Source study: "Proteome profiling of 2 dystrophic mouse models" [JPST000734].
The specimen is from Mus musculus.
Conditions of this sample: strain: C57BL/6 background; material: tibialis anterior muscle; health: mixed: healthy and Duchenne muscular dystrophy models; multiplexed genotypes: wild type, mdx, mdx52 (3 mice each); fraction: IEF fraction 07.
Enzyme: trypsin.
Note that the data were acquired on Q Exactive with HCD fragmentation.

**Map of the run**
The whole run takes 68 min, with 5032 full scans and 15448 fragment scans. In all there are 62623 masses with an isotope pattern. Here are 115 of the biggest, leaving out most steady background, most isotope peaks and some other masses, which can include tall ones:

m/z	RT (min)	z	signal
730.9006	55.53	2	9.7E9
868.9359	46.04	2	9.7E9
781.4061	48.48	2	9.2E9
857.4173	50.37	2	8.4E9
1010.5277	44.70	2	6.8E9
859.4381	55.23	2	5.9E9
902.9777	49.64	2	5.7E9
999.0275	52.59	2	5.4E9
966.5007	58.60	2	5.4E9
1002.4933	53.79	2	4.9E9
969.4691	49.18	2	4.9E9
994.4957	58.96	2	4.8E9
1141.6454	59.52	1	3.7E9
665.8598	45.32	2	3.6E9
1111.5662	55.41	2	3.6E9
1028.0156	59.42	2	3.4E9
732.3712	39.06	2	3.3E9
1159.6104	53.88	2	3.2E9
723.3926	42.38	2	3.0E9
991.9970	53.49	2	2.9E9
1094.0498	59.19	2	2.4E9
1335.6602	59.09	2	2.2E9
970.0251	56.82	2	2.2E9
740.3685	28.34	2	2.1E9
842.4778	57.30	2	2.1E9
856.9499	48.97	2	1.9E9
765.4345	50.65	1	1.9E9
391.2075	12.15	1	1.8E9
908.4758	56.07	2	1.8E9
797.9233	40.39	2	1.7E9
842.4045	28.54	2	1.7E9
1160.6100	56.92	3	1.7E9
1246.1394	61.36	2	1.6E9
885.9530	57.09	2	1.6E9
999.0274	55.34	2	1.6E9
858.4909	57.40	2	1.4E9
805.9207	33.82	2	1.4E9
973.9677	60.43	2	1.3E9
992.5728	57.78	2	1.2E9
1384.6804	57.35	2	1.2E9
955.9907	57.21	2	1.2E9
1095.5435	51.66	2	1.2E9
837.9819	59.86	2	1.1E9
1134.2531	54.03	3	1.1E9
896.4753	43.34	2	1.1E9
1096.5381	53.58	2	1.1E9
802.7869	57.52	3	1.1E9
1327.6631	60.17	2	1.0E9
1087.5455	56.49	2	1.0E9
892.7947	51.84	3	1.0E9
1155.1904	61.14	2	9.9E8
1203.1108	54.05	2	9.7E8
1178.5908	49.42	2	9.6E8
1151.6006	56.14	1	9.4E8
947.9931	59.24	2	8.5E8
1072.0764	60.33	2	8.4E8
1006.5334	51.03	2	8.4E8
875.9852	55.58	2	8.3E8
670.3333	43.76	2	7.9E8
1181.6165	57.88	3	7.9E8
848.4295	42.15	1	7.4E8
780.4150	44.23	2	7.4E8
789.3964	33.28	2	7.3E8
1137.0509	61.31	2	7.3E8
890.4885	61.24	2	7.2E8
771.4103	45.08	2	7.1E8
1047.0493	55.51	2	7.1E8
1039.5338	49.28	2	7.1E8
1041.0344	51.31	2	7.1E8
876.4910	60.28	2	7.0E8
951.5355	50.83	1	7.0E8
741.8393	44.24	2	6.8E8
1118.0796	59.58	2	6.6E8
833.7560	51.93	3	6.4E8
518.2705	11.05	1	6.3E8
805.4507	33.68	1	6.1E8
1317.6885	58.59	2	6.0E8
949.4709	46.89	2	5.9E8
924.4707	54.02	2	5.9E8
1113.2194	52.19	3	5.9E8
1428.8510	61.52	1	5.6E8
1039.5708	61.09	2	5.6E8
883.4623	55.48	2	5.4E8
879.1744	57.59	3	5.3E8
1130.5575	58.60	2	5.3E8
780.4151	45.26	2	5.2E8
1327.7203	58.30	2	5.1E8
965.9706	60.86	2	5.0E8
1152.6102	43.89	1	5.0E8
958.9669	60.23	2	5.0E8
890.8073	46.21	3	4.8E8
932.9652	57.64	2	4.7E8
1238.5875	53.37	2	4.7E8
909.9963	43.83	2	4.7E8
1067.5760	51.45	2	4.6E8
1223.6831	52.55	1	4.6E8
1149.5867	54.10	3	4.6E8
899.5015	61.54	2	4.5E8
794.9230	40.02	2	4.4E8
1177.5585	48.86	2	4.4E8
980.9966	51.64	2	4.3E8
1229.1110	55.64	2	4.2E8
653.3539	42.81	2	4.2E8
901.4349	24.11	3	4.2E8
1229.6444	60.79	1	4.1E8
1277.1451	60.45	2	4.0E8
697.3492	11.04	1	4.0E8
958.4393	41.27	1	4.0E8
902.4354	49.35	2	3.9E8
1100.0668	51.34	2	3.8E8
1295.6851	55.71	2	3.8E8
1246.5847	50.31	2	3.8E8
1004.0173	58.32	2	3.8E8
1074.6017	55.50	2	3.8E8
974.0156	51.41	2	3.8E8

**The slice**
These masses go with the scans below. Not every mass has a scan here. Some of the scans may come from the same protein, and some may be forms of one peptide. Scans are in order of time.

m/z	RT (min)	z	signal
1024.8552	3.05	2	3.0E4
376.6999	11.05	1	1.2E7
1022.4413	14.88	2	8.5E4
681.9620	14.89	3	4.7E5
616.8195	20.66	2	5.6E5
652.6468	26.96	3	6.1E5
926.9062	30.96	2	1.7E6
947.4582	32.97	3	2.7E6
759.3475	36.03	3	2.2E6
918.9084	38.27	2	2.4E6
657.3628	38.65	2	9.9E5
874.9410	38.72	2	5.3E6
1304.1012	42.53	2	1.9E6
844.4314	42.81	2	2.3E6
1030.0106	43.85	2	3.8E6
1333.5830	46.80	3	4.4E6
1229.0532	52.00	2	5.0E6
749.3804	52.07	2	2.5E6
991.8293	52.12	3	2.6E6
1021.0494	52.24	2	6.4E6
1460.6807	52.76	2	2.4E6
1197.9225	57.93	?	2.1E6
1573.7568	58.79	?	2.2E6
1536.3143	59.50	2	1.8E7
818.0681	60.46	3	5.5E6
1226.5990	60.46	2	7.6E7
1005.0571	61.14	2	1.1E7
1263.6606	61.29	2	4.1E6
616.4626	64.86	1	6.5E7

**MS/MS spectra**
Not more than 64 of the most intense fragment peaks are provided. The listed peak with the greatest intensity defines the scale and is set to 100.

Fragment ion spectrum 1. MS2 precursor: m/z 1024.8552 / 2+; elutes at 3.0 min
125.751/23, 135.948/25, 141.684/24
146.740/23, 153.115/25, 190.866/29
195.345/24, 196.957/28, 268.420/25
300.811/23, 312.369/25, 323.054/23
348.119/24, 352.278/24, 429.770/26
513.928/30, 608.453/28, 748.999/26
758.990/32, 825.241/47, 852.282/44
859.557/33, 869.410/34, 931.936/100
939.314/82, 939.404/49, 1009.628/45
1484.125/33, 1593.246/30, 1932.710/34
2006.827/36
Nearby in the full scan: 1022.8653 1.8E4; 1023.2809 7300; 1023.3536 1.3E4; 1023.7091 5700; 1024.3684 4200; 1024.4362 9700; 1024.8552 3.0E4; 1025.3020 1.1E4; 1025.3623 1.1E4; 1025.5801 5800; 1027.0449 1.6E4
Peptide matches: no reliable match

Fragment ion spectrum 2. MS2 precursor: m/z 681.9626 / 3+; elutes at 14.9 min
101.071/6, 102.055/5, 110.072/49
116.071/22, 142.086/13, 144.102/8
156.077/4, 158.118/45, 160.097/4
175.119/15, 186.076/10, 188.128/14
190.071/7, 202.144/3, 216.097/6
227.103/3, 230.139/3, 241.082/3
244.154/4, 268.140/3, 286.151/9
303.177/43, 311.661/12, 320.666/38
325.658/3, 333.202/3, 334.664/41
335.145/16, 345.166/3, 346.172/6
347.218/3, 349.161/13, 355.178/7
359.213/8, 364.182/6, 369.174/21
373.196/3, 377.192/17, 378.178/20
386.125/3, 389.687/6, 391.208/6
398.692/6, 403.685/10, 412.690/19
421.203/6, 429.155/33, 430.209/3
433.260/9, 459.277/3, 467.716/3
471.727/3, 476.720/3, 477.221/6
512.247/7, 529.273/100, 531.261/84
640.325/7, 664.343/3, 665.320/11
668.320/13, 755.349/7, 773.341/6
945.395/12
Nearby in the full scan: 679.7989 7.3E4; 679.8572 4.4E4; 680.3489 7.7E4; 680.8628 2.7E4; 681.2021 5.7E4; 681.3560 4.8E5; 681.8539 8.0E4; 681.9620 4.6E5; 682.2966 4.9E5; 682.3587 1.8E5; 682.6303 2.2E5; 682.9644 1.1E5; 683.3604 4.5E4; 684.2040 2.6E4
Peptide matches:
* [TMT6plex]-EGDHSSQEGDEDPEQR - 99%
From: Histidine-rich calcium-binding protein (Hrc, Q9WVE4)
Fragment matches: y1 175.119 | y2 303.177 | y4 529.273 | y6 773.341 | y8 945.395 | b1 359.213 | b3 531.261 | b4 668.320 | b4^2 334.664 | b5 755.349 | b5^2 378.178 | y2-17 286.151 | y4-17 512.247 | b4-18^2 325.658 | b5-18^2 369.174 | b6-18^2 412.690 | b7-18^2 476.720 | a4 640.325 | internal SQ 216.097 | internal PE 227.103 | Imm-Q 101.071 | Imm-E 102.055 | Imm-H 110.072

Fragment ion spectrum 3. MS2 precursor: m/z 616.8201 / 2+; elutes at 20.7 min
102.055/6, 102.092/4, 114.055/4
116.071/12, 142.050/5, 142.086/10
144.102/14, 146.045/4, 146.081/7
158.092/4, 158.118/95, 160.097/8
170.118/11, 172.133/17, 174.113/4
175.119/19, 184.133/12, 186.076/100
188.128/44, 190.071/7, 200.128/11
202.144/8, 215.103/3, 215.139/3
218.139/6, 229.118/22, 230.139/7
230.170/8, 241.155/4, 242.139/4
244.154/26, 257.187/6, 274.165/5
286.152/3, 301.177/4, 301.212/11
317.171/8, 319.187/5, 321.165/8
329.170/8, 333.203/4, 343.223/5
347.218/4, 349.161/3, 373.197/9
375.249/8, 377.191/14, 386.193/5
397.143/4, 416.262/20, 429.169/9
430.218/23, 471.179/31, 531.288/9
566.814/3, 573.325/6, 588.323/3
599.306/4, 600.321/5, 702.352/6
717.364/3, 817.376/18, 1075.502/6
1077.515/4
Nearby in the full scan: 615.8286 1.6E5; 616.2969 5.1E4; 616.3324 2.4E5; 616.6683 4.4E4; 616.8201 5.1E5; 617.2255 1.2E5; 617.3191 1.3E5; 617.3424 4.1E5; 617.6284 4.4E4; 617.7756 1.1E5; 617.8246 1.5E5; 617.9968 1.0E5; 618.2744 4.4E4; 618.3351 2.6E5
Peptide matches: unassigned

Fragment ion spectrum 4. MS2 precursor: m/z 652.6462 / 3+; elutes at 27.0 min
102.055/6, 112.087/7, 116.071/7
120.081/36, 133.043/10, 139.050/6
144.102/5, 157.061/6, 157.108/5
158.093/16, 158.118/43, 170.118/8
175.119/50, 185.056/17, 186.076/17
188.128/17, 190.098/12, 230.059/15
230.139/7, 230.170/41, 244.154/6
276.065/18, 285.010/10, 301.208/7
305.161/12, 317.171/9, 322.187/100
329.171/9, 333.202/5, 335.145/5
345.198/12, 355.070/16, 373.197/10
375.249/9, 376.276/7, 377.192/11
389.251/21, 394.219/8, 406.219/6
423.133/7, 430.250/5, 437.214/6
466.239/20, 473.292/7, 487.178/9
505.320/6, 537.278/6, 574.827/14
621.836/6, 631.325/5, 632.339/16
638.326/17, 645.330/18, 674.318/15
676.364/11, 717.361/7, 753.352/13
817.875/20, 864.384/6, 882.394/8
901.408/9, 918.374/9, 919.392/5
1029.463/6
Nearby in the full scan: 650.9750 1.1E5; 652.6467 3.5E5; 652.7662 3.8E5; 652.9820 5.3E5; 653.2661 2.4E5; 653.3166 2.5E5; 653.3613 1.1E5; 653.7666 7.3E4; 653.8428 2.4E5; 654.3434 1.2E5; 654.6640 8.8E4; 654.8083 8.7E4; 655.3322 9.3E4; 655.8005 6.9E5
Peptide matches:
* [TMT6plex]-AEEDEDK[TMT6plex]EDDFR - 99%
From: Palmitoyltransferase ZDHHC5 (Zdhhc5, Q8VDZ4)
Fragment matches: y1 175.119 | y2 322.187 | y3 437.214 | b1 301.208 | b2 430.250 | b4 674.318 | b7^2 638.326 | b10^2 817.875 | y1-18 157.108 | y1-17 158.093 | y2-17 305.161 | internal DEDK[TMT6plex] 717.361 | Imm-E 102.055 | Imm-R-17 112.087 | Imm-F 120.081 | cleaved tag 230.170

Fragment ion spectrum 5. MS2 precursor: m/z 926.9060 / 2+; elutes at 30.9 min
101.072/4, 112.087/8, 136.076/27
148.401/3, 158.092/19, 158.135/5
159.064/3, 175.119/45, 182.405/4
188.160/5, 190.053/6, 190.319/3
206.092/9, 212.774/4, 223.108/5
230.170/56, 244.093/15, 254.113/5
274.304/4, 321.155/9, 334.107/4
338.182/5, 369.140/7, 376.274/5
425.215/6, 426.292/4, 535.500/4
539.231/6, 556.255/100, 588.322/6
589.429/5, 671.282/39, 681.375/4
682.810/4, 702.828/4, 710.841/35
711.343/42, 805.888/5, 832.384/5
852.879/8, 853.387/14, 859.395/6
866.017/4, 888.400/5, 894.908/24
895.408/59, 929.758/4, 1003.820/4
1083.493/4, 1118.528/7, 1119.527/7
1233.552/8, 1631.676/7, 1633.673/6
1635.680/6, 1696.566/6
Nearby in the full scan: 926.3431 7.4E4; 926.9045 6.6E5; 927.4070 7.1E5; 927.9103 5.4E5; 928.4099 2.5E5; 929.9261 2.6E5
Peptide matches:
* [Acetyl]-M[Oxidation]QDYNK[TMT6plex]DDMSYR - 99%
From: LIM domain only 7 (Lmo7, A0AAQ4VMW3)
Fragment matches: y1 175.119 | y2 338.182 | y3 425.215 | y4 556.255 | y5 671.282 | y9^2 710.841 | y11^2 832.384 | b1 190.053 | y1-17 158.092 | y2-17 321.155 | y4-17 539.231 | b2-64 254.113 | b3-64 369.140 | b7-64 1118.528 | b8-64 1233.552 | prec-64^2 894.908 | internal QD 244.093 | internal DMS 334.107 | internal K[TMT6plex]DD 588.322 | Imm-Q 101.072 | Imm-R-17 112.087 | Imm-Y 136.076 | cleaved tag 230.170 | y9^2 isotope 711.343 | b7-64 isotope 1119.527

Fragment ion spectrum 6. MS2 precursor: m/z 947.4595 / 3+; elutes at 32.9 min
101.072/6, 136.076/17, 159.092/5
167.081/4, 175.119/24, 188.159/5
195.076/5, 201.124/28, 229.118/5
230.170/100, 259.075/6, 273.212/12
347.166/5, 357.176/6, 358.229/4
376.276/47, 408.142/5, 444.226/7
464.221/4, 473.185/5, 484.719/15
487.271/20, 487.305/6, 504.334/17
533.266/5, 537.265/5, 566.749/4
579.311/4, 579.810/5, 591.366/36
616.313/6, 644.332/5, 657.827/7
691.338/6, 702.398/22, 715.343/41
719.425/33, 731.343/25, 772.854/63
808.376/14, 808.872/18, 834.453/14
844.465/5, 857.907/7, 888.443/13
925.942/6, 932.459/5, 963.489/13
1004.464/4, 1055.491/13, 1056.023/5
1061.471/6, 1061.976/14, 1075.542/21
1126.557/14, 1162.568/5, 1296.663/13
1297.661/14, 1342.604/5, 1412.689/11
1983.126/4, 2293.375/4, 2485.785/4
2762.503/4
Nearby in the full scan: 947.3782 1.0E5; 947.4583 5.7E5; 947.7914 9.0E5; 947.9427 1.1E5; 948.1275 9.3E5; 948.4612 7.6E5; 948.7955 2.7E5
Peptide matches:
* [TMT6plex]-AGEEDRGQLEDDAVYEDQSQK[TMT6plex] - 99%
From: LIM domain only 7 (Lmo7, A0AAQ4VMW3)
Fragment matches: y1 376.276 | y2 504.334 | y3 591.366 | y4 719.425 | y5 834.453 | y6 963.489 | y7 1126.557 | y9 1296.663 | b2 358.229 | b3 487.271 | b4 616.313 | b5 731.343 | b6^2 444.226 | b10^2 657.827 | b11^2 715.343 | b12^2 772.854 | b13^2 808.376 | b14^2 857.907 | b17^2 1061.471 | y2-17 487.305 | y4-17 702.398 | b7-17^2 464.221 | b8-17 1055.491 | a1 273.212 | internal YED 408.142 | internal LEDD 473.185 | Imm-Q 101.072 | Imm-Y 136.076 | cleaved tag 230.170 | b13^2 isotope 808.872 | b17^2 isotope 1061.976 | y9 isotope 1297.661

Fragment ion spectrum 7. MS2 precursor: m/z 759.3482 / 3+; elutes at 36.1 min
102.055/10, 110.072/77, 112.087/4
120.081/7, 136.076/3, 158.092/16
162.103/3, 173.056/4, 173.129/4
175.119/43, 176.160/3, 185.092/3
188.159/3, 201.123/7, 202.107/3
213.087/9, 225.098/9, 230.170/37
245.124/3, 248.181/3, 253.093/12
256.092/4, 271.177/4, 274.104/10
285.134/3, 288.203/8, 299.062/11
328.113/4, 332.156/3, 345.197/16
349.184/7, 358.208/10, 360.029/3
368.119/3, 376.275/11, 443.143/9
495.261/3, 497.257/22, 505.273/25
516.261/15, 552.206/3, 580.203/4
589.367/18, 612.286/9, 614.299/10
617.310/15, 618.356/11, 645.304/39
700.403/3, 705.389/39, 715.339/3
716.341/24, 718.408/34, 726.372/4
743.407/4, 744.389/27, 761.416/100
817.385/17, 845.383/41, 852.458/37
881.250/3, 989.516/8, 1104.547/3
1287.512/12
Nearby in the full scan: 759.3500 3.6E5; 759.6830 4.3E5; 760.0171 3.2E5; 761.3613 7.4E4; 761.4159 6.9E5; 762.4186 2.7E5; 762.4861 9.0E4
Peptide matches:
* [TMT6plex]-DGNEAEPDDDHFSIGVSSR - 99%
From: RISC-loading complex subunit TARBP2 (Tarbp2, P97473)
Fragment matches: y1 175.119 | y3 349.184 | y5 505.273 | y6 618.356 | y7 705.389 | y8 852.458 | y9 989.516 | y9^2 495.261 | y10 1104.547 | b1 345.197 | b3 516.261 | b4 645.304 | b5 716.341 | b6 845.383 | b10 1287.512 | y1-17 158.092 | y2-17 245.124 | y3-17 332.156 | a4 617.310 | a6 817.385 | internal SI-28 173.129 | internal PD-28 185.092 | internal SI 201.123 | internal PD 213.087 | internal DH-28 225.098 | internal DH 253.093 | internal HF 285.134 | internal PDD 328.113 | internal DDH 368.119 | internal PDDD 443.143 | internal PDDDH 580.203 | Imm-E 102.055 | Imm-H 110.072 | Imm-R-17 112.087 | Imm-F 120.081 | cleaved tag 230.170

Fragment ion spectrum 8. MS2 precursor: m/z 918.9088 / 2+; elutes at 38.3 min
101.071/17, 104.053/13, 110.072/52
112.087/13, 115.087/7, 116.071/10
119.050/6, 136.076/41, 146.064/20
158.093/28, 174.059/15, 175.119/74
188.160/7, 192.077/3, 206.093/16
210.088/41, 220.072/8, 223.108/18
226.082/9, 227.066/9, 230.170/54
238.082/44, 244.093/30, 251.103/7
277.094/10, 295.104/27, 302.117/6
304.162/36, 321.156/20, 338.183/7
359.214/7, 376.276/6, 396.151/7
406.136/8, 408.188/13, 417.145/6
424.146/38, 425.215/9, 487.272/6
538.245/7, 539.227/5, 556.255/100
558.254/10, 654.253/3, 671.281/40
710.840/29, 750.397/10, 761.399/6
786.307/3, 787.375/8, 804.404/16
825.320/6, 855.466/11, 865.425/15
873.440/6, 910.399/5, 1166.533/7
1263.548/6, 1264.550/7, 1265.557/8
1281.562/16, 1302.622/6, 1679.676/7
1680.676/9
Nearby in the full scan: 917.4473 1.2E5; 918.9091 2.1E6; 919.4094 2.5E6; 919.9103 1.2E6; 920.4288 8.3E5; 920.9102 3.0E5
Compared with scan 5, this peptide measures about 15.99 Da lighter. Shared peaks include scan 5's y1, y2, y3, y4, y5 and y9^2. Moved by the same mass: scan 5's b1 to 174.059.
Peptide matches:
* [Acetyl]-MQDYNK[TMT6plex]DDMSYR - 99%
From: LIM domain only 7 (Lmo7, A0AAQ4VMW3)
Fragment matches: y1 175.119 | y2 338.183 | y3 425.215 | y4 556.255 | y5 671.281 | y6 786.307 | y9^2 710.840 | b1 174.059 | b2 302.117 | b3 417.145 | b7 1166.533 | b8 1281.562 | y1-17 158.093 | y2-17 321.156 | y3-17 408.188 | y4-18 538.245 | y4-17 539.227 | y5-17 654.253 | b8-18 1263.548 | a1 146.064 | prec-17^2 910.399 | internal SY-28 223.108 | internal QD 244.093 | internal SY 251.103 | internal DYNK[TMT6plex] 750.397 | Imm-Q 101.071 | Imm-M 104.053 | Imm-R-17 112.087 | Imm-Y 136.076 | cleaved tag 230.170 | b8-18 isotope 1264.550 | b8-18 2nd isotope 1265.557

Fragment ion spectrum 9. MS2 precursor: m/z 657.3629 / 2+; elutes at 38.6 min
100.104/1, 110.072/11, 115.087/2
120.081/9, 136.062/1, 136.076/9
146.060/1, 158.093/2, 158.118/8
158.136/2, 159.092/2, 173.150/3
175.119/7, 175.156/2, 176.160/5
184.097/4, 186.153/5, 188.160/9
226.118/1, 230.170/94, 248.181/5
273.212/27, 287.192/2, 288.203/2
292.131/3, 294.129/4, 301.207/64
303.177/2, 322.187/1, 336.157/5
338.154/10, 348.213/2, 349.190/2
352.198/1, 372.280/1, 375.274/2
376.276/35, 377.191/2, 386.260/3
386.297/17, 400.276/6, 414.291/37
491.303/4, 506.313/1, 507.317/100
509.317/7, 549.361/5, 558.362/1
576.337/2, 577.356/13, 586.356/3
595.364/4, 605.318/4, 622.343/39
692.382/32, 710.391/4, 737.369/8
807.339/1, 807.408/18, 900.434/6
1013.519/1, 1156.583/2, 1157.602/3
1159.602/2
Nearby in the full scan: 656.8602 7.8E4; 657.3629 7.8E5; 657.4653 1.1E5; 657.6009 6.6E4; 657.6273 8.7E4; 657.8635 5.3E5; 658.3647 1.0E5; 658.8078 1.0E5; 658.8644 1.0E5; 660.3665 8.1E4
Peptide matches:
* [TMT6plex]-LFSDDMK[TMT6plex] - 75%
* another sequence or form - 25%
From: Long-chain-fatty-acid--CoA ligase (Acsl6, A8IP90), if the peptide is right
Fragment matches: y1 376.276 | y2 507.317 | y3 622.343 | y4 737.369 | b3 577.356 | b4 692.382 | b5 807.408 | y3-17 605.318 | a3 549.361 | Imm-F 120.081 | cleaved tag 230.170

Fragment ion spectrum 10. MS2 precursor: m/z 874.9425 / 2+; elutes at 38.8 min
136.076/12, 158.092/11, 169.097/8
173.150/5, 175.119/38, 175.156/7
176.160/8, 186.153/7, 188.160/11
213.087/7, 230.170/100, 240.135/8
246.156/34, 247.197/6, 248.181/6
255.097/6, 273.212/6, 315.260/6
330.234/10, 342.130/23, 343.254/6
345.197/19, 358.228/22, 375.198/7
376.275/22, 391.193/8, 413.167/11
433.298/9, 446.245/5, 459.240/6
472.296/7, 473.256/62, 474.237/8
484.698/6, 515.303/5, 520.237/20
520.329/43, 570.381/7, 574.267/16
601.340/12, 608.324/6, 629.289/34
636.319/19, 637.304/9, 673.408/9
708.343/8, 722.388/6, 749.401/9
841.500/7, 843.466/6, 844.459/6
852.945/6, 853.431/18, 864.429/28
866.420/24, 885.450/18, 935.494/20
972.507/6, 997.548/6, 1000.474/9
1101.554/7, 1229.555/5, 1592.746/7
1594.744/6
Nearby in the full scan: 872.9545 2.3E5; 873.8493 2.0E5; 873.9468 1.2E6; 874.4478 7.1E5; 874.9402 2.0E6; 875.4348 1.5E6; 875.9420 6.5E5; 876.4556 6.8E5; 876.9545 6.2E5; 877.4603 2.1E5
Peptide matches:
* [TMT6plex]-QDYIDYSDSGK[TMT6plex] - 99%
From: H/ACA ribonucleoprotein complex subunit DKC1 (Dkc1, Q9ESX5)
Fragment matches: y1 376.275 | y2 433.298 | y3 520.329 | y5 722.388 | y6 885.450 | y7 1000.474 | b1 358.228 | b2 473.256 | b3 636.319 | b4 749.401 | b5 864.429 | b8 1229.555 | a1 330.234 | a3 608.324 | prec-17^2 866.420 | Imm-Y 136.076 | cleaved tag 230.170

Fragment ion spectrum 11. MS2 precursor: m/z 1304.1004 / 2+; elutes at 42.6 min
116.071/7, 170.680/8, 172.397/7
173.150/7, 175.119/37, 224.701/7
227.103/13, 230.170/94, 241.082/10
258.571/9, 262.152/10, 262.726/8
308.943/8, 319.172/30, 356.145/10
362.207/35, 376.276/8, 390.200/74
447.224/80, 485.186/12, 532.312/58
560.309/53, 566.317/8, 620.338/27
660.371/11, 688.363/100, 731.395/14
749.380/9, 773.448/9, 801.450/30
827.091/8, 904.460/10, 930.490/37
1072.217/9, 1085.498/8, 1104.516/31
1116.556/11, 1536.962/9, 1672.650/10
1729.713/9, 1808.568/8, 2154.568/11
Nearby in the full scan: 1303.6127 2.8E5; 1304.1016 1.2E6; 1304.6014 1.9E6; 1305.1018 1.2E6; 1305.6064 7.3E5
Peptide matches:
* [TMT6plex]-C[Carbamidomethyl]GIQLEGEEEEPEEESTLGSR - 99%
From: Ryanodine receptor 1 (Ryr1, E9PZQ0)
Fragment matches: y1 175.119 | y2 262.152 | y3 319.172 | y6 620.338 | y7 749.380 | y10 1104.516 | b1 390.200 | b2 447.224 | b3 560.309 | b4 688.363 | b5 801.450 | b6 930.490 | b8 1116.556 | a1 362.207 | a3 532.312 | a4 660.371 | internal EP 227.103 | internal EEP 356.145 | internal EEEP 485.186 | cleaved tag 230.170

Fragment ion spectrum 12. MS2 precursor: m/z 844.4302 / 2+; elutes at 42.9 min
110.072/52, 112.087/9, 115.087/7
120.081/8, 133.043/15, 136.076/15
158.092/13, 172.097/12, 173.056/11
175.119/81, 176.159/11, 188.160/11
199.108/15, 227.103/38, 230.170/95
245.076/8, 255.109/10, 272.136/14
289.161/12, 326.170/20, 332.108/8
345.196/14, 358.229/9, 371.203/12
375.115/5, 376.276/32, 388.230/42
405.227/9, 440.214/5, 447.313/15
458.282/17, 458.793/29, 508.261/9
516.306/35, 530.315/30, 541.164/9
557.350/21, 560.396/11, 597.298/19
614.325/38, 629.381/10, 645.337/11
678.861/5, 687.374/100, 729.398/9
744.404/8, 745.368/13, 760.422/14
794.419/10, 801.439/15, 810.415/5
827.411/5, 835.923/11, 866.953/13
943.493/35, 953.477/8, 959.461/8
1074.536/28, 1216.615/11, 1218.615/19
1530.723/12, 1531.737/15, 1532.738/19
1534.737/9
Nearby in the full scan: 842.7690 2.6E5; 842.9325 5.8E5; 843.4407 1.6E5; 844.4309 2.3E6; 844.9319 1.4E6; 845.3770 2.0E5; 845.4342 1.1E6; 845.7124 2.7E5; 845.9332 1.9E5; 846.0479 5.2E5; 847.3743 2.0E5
Peptide matches:
* [TMT6plex]-VDGK[Succinyl]DVMPEVNR - 90%
From: Glucose-6-phosphate isomerase (Gpi, P06745)
Fragment matches: y1 175.119 | y2 289.161 | y3 388.230 | y5 614.325 | y6 745.368 | y8 959.461 | b4 729.398 | b6 943.493 | b7 1074.536 | y1-17 158.092 | y2-17 272.136 | y3-17 371.203 | y5-17 597.298 | prec-17^2 835.923 | internal PEV 326.170 | internal PEVN 440.214 | Imm-R-17 112.087 | cleaved tag 230.170

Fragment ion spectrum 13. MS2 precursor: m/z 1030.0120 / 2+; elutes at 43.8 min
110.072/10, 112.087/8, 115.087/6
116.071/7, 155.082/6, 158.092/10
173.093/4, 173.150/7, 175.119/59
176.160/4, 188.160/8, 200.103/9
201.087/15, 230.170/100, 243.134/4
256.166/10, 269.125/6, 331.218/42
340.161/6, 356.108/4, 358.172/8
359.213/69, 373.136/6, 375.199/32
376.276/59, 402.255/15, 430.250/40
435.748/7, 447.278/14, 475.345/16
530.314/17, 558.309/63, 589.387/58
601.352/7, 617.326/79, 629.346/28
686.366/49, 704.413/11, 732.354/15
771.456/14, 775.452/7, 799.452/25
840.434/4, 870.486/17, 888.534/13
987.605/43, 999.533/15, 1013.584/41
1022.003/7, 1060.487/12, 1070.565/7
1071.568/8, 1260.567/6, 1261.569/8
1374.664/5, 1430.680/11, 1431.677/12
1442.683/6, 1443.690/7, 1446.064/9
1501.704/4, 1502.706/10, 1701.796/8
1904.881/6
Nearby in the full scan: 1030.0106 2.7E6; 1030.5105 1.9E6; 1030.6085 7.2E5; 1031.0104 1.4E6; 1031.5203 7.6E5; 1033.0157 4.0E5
Peptide matches:
* [TMT6plex]-EAQAGLAEAQEDLEAER - 99%
From: Myosin-14 (Myh14, Q6URW6)
Fragment matches: y1 175.119 | y3 375.199 | y5 617.326 | y6 732.354 | y9 1060.487 | y11 1260.567 | y13 1430.680 | y14 1501.704 | b1 359.213 | b2 430.250 | b3 558.309 | b4 629.346 | b5 686.366 | b6 799.452 | b7 870.486 | b8 999.533 | b9 1070.565 | b12 1442.683 | y1-17 158.092 | y3-17 358.172 | a1 331.218 | a2 402.255 | a3 530.314 | a4 601.352 | a6 771.456 | internal AE-28 173.093 | internal AQ 200.103 | internal AE 201.087 | internal LE 243.134 | internal QED 373.136 | Imm-R-17 112.087 | cleaved tag 230.170 | b9 isotope 1071.568 | y11 isotope 1261.569 | y13 isotope 1431.677 | b12 isotope 1443.690

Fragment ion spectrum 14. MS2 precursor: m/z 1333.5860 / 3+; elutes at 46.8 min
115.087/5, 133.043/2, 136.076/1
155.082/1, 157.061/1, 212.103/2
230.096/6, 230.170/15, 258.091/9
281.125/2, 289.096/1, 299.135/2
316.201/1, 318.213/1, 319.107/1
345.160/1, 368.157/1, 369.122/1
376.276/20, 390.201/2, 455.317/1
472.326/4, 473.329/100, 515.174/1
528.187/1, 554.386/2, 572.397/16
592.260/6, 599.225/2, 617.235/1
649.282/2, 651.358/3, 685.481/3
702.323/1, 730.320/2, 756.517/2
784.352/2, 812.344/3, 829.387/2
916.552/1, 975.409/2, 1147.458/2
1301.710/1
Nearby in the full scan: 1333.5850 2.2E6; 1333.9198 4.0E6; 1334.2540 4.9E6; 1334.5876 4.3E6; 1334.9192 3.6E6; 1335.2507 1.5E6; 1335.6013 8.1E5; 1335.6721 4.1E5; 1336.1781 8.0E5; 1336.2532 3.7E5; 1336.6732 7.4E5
Peptide matches:
* [TMT6plex]-C[Carbamidomethyl]SDGYYGDSTLGTSSDC[Carbamidomethyl]QPC[Carbamidomethyl]PC[Carbamidomethyl]PGGSSC[Carbamidomethyl]AIVPK[TMT6plex] - 90%
From: Laminin subunit gamma-1 (Lamc1, P02468)
Fragment matches: y1 376.276 | y2 473.329 | y3 572.397 | y4 685.481 | y5 756.517 | y6 916.552 | y11 1301.710 | y11^2 651.358 | b1 390.201 | b3 592.260 | b4 649.282 | b5 812.344 | b6 975.409 | b8 1147.458 | y2-18 455.317 | y3-18 554.386 | a5 784.352 | internal PG 155.082 | internal PGG 212.103 | internal PC[Carbamidomethyl]-28 230.096 | internal PC[Carbamidomethyl] 258.091 | internal C[Carbamidomethyl]Q 289.096 | internal PGGS 299.135 | internal SC[Carbamidomethyl]A 319.107 | internal C[Carbamidomethyl]AI 345.160 | internal PC[Carbamidomethyl]PC[Carbamidomethyl] 515.174 | Imm-C(cam) 133.043 | Imm-Y 136.076 | cleaved tag 230.170

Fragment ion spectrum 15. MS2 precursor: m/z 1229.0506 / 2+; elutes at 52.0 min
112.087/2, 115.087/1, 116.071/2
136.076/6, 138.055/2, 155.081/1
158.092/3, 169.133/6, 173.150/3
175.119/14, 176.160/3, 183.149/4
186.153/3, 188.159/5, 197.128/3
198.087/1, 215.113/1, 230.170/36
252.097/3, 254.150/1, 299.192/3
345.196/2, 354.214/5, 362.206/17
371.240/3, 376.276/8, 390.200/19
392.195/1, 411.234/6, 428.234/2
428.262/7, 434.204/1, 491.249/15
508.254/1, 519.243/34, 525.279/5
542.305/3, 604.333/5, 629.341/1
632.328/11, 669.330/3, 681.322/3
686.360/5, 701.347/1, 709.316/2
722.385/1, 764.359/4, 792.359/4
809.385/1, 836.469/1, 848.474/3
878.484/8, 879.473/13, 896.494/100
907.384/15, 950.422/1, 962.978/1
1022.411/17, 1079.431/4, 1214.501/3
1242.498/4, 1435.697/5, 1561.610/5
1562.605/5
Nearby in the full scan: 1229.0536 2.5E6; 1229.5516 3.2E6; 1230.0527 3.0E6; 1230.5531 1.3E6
Peptide matches:
* [TMT6plex]-C[Carbamidomethyl]ELC[Carbamidomethyl]DDGYFGDPLGSNGPVR - 99%
From: Laminin subunit gamma-1 (Lamc1, P02468)
Fragment matches: y1 175.119 | y3 371.240 | y4 428.262 | y5 542.305 | y6 629.341 | y7 686.360 | y9 896.494 | y14 1435.697 | b1 390.200 | b2 519.243 | b3 632.328 | b4 792.359 | b5 907.384 | b6 1022.411 | b7 1079.431 | b8 1242.498 | b11 1561.610 | y1-17 158.092 | y3-17 354.214 | y4-17 411.234 | y5-17 525.279 | y7-17 669.330 | y9-18 878.484 | y9-17 879.473 | y13-17^2 681.322 | a1 362.206 | a2 491.249 | a3 604.333 | a4 764.359 | a8 1214.501 | internal GP 155.081 | internal PV-28 169.133 | internal PV 197.128 | internal GPV 254.150 | Imm-R-17 112.087 | Imm-Y 136.076 | cleaved tag 230.170 | b11 isotope 1562.605

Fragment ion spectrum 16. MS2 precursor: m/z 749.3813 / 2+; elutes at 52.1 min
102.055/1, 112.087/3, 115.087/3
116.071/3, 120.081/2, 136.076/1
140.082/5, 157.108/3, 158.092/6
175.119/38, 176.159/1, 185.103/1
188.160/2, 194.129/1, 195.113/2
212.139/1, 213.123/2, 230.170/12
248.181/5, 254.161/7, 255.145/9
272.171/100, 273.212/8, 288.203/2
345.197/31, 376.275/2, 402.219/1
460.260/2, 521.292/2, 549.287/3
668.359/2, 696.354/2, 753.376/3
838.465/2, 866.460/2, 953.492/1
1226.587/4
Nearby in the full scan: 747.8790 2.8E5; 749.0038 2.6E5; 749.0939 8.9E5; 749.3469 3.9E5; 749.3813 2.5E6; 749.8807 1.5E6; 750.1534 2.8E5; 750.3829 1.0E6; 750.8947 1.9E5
Peptide matches:
* [TMT6plex]-DGFFGLSASDPR - 99%
From: Laminin subunit beta-2 (Lamb2, Q61292)
Fragment matches: y1 175.119 | y2 272.171 | b1 345.197 | b2 402.219 | b3 549.287 | b4 696.354 | b5 753.376 | b6 866.460 | b7 953.492 | b10 1226.587 | y1-18 157.108 | y1-17 158.092 | y2-18 254.161 | y2-17 255.145 | a3 521.292 | a4 668.359 | a6 838.465 | Imm-R-17 112.087 | Imm-F 120.081 | cleaved tag 230.170

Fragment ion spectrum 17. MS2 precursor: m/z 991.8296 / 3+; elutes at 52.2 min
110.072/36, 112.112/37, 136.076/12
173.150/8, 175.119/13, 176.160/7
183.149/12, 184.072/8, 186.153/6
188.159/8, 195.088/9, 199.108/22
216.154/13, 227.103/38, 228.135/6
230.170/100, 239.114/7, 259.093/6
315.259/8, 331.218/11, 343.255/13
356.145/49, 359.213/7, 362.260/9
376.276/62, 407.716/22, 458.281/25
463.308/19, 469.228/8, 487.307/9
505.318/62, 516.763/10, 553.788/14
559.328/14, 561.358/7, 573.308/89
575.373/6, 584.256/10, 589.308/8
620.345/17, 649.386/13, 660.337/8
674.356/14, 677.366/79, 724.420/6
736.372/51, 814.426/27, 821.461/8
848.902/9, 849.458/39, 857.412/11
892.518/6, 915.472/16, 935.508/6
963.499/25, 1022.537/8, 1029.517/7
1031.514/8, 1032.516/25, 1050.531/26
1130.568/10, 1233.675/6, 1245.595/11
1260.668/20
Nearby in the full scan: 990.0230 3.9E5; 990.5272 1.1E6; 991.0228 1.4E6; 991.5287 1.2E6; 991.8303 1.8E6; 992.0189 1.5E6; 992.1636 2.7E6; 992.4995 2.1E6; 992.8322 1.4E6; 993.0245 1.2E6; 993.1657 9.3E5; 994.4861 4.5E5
Peptide matches:
* [TMT6plex]-LDDYLNSPLPEEIDTNTHGDEK[TMT6plex] - 99%
From: Chloride intracellular channel protein 5 (Clic5, Q8BXK9)
Fragment matches: y1 376.276 | y2 505.318 | y3 620.345 | y4 677.366 | y5 814.426 | y5^2 407.716 | y6 915.472 | y7 1029.517 | y8 1130.568 | y9 1245.595 | y13^2 857.412 | b1 343.255 | b2 458.281 | b3 573.308 | b4 736.372 | b5 849.458 | b6 963.499 | b7 1050.531 | b9 1260.668 | y2-18 487.307 | y4-17 660.337 | y13-17^2 848.902 | b7-18 1032.516 | a1 315.259 | a5 821.461 | a6 935.508 | a7 1022.537 | internal HG 195.088 | internal PE-28 199.108 | internal PE 227.103 | internal LN 228.135 | internal TH 239.114 | internal EE 259.093 | internal PEE 356.145 | internal LPEE 469.228 | internal PEEID 584.256 | Imm-H 110.072 | Imm-Y 136.076 | cleaved tag 230.170

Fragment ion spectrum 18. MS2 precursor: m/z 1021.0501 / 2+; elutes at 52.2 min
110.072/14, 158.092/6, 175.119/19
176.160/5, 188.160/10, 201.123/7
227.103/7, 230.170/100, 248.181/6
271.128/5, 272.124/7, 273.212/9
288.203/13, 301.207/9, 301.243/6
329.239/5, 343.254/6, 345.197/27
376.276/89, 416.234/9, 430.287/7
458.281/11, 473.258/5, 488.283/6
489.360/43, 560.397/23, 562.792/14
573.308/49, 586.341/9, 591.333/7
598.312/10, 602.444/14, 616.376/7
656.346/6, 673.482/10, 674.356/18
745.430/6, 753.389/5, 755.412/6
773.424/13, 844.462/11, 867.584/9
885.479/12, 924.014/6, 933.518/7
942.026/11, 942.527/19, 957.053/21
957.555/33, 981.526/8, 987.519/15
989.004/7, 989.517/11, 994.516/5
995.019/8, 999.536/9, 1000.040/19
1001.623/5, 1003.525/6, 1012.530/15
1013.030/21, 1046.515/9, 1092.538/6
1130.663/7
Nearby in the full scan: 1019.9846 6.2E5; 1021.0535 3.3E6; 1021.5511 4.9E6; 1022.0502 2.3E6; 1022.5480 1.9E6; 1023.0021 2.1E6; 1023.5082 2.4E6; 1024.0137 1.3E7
Peptide matches:
* [TMT6plex]-DLDTVASDM[Oxidation]M[Oxidation]VLLK[TMT6plex] - 99%
From: Retinoid-inducible serine carboxypeptidase (Scpep1, Q920A5)
Fragment matches: y1 376.276 | y2 489.360 | y3 602.444 | b1 345.197 | b2 458.281 | b3 573.308 | b4 674.356 | b5 773.424 | b6 844.462 | b8 1046.515 | b4-18 656.346 | b5-18 755.412 | a2 430.287 | a5 745.430 | prec-17^2 1012.530 | cleaved tag 230.170 | prec-17^2 isotope 1013.030

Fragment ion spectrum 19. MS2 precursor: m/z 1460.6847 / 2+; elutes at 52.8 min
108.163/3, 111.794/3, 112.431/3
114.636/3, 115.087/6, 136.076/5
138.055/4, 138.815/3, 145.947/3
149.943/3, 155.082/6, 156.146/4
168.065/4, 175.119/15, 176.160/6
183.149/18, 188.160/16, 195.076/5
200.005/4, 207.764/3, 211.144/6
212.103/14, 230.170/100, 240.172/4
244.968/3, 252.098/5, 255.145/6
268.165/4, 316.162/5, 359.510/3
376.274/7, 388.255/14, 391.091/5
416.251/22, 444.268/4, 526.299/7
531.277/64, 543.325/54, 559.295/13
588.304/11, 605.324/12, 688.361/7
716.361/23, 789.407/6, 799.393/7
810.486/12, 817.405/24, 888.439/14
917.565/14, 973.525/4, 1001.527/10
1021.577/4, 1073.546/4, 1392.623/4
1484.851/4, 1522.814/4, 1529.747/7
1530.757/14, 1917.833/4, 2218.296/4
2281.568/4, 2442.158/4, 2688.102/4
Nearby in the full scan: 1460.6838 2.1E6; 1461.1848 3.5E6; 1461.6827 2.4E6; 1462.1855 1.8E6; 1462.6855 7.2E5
Peptide matches:
* [TMT6plex]-WDGQTAIC[Carbamidomethyl]DDGAGYC[Carbamidomethyl]PNPGIPIGTR - 99%
From: Complement factor B (Cfb, P04186)
Fragment matches: y1 175.119 | y5 543.325 | y8 810.486 | y10 1021.577 | y15 1529.747 | b1 416.251 | b2 531.277 | b3 588.304 | b4 716.361 | b5 817.405 | b6 888.439 | b7 1001.527 | y3-17 316.162 | y5-17 526.299 | b5-18 799.393 | a1 388.255 | a4 688.361 | a5 789.407 | a7 973.525 | internal PG 155.082 | internal IP-28 183.149 | internal IP 211.144 | internal PN 212.103 | internal PGI 268.165 | internal C[Carbamidomethyl]DD 391.091 | Imm-Y 136.076 | cleaved tag 230.170

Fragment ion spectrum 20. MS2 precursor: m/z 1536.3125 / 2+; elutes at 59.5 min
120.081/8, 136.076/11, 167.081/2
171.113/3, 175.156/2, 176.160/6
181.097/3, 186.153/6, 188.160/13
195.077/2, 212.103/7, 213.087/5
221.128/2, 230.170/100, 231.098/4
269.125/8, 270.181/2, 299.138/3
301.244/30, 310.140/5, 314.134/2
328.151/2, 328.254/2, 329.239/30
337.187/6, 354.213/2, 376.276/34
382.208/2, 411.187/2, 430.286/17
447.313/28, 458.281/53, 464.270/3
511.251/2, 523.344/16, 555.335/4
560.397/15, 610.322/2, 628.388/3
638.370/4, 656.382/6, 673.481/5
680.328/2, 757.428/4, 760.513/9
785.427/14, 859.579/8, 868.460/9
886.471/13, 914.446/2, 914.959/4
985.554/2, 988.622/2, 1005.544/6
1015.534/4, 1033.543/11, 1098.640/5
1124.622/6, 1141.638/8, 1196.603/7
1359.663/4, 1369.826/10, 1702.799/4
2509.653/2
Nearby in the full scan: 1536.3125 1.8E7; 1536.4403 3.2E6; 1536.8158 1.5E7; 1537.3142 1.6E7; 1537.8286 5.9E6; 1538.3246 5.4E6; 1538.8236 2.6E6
Peptide matches:
* [TMT6plex]-VEPTETFYYIDDPNGLEVSIIAK[TMT6plex] - 99%
From: Complement C3 (C3, P01027)
Fragment matches: y1 376.276 | y2 447.313 | y3 560.397 | y4 673.481 | y5 760.513 | y6 859.579 | y7 988.622 | y11 1369.826 | b1 329.239 | b2 458.281 | b3 555.335 | b4 656.382 | b5 785.427 | b6 886.471 | b7 1033.543 | b8 1196.603 | b9 1359.663 | b12 1702.799 | b4-18 638.370 | b6-18 868.460 | b7-18 1015.534 | a1 301.244 | a2 430.286 | a4 628.388 | a5 757.428 | a7 1005.544 | internal GL 171.113 | internal PN 212.103 | internal DP 213.087 | internal TE 231.098 | internal PNG 269.125 | internal EPT-18 310.140 | internal EPT 328.151 | internal PNGL 382.208 | internal PNGLE 511.251 | internal PNGLEV 610.322 | Imm-F 120.081 | Imm-Y 136.076 | cleaved tag 230.170

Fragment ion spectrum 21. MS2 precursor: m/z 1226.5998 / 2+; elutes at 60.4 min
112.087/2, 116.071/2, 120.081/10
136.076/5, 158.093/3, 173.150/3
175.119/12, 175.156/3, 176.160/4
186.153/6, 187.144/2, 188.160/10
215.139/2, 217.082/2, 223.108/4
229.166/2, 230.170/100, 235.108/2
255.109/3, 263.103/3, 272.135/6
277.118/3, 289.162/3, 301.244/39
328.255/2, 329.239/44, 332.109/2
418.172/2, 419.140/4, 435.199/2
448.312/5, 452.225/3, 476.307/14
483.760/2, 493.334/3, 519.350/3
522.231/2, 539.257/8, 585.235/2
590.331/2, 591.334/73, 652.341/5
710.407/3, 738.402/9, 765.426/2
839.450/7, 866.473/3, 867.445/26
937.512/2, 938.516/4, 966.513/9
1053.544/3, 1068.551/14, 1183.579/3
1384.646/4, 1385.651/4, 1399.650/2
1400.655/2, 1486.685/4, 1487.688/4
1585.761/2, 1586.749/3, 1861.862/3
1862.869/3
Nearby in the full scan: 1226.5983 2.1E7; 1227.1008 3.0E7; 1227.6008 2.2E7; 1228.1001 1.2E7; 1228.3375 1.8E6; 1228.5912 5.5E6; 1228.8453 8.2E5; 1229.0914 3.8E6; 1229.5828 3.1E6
Peptide matches:
* [TMT6plex]-VFDFEVSSEDMATLLSYNR - 99%
From: Aldo-keto reductase family 1 member B1 (Akr1b1, P45376)
Fragment matches: y1 175.119 | y2 289.162 | y3 452.225 | y4 539.257 | y5 652.341 | y6 765.426 | y7 866.473 | y8 937.512 | y9 1068.551 | y10 1183.579 | y12 1399.650 | y13 1486.685 | y14 1585.761 | y16 1861.862 | b1 329.239 | b2 476.307 | b3 591.334 | b4 738.402 | b5 867.445 | b6 966.513 | b7 1053.544 | b10 1384.646 | y1-17 158.093 | y2-17 272.135 | y3-17 435.199 | y4-17 522.231 | a1 301.244 | a2 448.312 | a4 710.407 | a5 839.450 | a6 938.516 | internal TL-28 187.144 | internal TL 215.139 | internal SE 217.082 | internal FD-28 235.108 | internal FD 263.103 | internal FE 277.118 | internal SED 332.109 | internal SSED 419.140 | Imm-R-17 112.087 | Imm-F 120.081 | Imm-Y 136.076 | cleaved tag 230.170 | b10 isotope 1385.651 | y12 isotope 1400.655 | y13 isotope 1487.688 | y16 isotope 1862.869

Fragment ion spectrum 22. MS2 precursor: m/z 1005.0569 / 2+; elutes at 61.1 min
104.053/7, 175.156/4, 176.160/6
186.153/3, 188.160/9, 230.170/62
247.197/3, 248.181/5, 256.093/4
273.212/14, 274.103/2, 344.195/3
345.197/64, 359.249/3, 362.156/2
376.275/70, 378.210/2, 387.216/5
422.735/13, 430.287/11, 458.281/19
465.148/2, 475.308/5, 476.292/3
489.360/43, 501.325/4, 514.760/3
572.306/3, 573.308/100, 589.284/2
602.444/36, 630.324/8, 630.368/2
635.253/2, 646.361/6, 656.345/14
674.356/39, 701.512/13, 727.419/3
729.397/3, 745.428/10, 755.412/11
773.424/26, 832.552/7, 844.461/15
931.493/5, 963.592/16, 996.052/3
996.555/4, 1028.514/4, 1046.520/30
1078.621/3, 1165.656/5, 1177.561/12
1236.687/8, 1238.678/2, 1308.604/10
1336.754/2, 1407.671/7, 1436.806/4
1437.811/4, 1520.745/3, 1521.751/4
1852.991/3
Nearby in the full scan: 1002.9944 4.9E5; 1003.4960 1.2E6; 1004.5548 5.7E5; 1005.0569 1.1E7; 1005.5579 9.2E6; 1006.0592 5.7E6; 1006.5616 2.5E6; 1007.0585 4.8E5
Compared with scan 18, the neutral mass is about 31.99 Da lighter. Recurring here: scan 18's b3, b4, b5, b6, b8, y1, y2 and y3.
Peptide matches:
* [TMT6plex]-DLDTVASDMMVLLK[TMT6plex] - 99%
From: Retinoid-inducible serine carboxypeptidase (Scpep1, Q920A5)
Fragment matches: y1 376.275 | y2 489.360 | y3 602.444 | y4 701.512 | y5 832.552 | y6 963.592 | y7 1078.621 | y8 1165.656 | y9 1236.687 | y11 1436.806 | b1 345.197 | b2 458.281 | b3 573.308 | b4 674.356 | b5 773.424 | b6 844.461 | b7 931.493 | b8 1046.520 | b9 1177.561 | b10 1308.604 | b11 1407.671 | b12 1520.745 | y1-17 359.249 | b4-18 656.345 | b5-18 755.412 | b8-18 1028.514 | a2 430.287 | a4 646.361 | a5 745.428 | prec-18^2 996.052 | internal ASD-18 256.093 | internal ASD 274.103 | internal MMV 362.156 | internal SDMM 465.148 | Imm-M 104.053 | cleaved tag 230.170 | prec-18^2 isotope 996.555 | y11 isotope 1437.811 | b12 isotope 1521.751

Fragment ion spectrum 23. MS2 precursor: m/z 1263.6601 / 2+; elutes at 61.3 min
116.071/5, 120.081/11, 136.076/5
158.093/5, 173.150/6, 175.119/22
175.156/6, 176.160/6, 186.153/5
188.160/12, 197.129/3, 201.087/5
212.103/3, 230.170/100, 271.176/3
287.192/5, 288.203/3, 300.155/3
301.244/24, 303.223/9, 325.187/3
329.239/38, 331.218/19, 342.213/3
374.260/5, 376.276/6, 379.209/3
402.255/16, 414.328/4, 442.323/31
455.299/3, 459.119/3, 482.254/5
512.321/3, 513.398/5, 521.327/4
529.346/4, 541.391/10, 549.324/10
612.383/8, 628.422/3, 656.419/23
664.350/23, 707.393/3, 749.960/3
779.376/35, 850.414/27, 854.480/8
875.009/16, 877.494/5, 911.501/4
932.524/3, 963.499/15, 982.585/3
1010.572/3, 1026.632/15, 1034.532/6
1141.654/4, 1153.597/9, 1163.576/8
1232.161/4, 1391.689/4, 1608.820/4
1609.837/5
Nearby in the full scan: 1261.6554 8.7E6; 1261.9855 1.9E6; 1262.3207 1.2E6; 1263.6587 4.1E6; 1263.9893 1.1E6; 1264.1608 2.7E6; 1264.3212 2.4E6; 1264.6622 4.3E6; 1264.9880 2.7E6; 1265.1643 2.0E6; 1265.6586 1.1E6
Peptide matches:
* [TMT6plex]-VLVDM[Oxidation]DGVLADFESGLLQGFR - 90%
From: 5'(3')-deoxyribonucleotidase, cytosolic type (Nt5c, Q9JM14)
Fragment matches: y1 175.119 | y3 379.209 | y8 877.494 | y10 1153.597 | b1 329.239 | b2 442.323 | b3 541.391 | b4 656.419 | y1-17 158.093 | b6-64 854.480 | b7-64 911.501 | b8-64 1010.572 | a1 301.244 | a2 414.328 | a3 513.398 | a4 628.422 | internal LAD 300.155 | Imm-F 120.081 | cleaved tag 230.170

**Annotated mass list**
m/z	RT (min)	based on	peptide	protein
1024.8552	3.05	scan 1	unknown	-
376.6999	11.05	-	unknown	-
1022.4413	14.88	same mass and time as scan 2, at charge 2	[TMT6plex]-EGDHSSQEGDEDPEQR	Hrc
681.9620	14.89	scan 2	[TMT6plex]-EGDHSSQEGDEDPEQR	Hrc
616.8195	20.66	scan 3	unknown	-
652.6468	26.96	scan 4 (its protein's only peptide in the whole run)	[TMT6plex]-AEEDEDK[TMT6plex]EDDFR	Zdhhc5 (rests on one peptide)
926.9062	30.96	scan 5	[Acetyl]-M[Oxidation]QDYNK[TMT6plex]DDMSYR	Lmo7
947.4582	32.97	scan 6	[TMT6plex]-AGEEDRGQLEDDAVYEDQSQK[TMT6plex]	Lmo7
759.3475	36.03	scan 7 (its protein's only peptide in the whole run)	[TMT6plex]-DGNEAEPDDDHFSIGVSSR	Tarbp2 (rests on one peptide)
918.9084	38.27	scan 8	[Acetyl]-MQDYNK[TMT6plex]DDMSYR	Lmo7
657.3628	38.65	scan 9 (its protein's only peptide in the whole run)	[TMT6plex]-LFSDDMK[TMT6plex] (uncertain)	Acsl6, if the peptide is right (rests on one peptide)
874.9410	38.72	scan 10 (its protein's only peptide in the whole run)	[TMT6plex]-QDYIDYSDSGK[TMT6plex]	Dkc1 (rests on one peptide)
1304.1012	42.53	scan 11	[TMT6plex]-C[Carbamidomethyl]GIQLEGEEEEPEEESTLGSR	Ryr1
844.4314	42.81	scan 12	[TMT6plex]-VDGK[Succinyl]DVMPEVNR	Gpi
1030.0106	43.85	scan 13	[TMT6plex]-EAQAGLAEAQEDLEAER	Myh14
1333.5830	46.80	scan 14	[TMT6plex]-C[Carbamidomethyl]SDGYYGDSTLGTSSDC[Carbamidomethyl]QPC[Carbamidomethyl]PC[Carbamidomethyl]PGGSSC[Carbamidomethyl]AIVPK[TMT6plex]	Lamc1
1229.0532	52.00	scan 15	[TMT6plex]-C[Carbamidomethyl]ELC[Carbamidomethyl]DDGYFGDPLGSNGPVR	Lamc1
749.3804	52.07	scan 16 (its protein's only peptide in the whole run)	[TMT6plex]-DGFFGLSASDPR	Lamb2 (rests on one peptide)
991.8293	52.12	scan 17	[TMT6plex]-LDDYLNSPLPEEIDTNTHGDEK[TMT6plex]	Clic5
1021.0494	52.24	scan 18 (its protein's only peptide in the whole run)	[TMT6plex]-DLDTVASDM[Oxidation]M[Oxidation]VLLK[TMT6plex]	Scpep1 (rests on one peptide)
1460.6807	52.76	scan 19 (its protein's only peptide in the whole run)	[TMT6plex]-WDGQTAIC[Carbamidomethyl]DDGAGYC[Carbamidomethyl]PNPGIPIGTR	Cfb (rests on one peptide)
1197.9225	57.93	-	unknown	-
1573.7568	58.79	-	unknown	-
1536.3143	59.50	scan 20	[TMT6plex]-VEPTETFYYIDDPNGLEVSIIAK[TMT6plex]	C3
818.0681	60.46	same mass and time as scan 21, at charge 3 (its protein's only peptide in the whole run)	[TMT6plex]-VFDFEVSSEDMATLLSYNR	Akr1b1 (rests on one peptide)
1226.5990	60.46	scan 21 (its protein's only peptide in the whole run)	[TMT6plex]-VFDFEVSSEDMATLLSYNR	Akr1b1 (rests on one peptide)
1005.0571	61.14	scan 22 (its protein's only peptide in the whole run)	[TMT6plex]-DLDTVASDMMVLLK[TMT6plex]	Scpep1 (rests on one peptide)
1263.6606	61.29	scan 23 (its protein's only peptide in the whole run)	[TMT6plex]-VLVDM[Oxidation]DGVLADFESGLLQGFR	Nt5c (rests on one peptide)
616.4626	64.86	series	probably an ethoxylated polymer, one of a series with steps of C2H4O	-

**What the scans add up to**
- Scans 5, 6 and 8: 2 peptides of LIM domain only 7 (Lmo7, A0AAQ4VMW3). These scans cover residues 234-245 and 1325-1345 of its 1713 residues.
- Scans 14 and 15: 2 peptides of Laminin subunit gamma-1 (Lamc1, P02468). These scans cover residues 752-784 and 802-821 of its 1607 residues.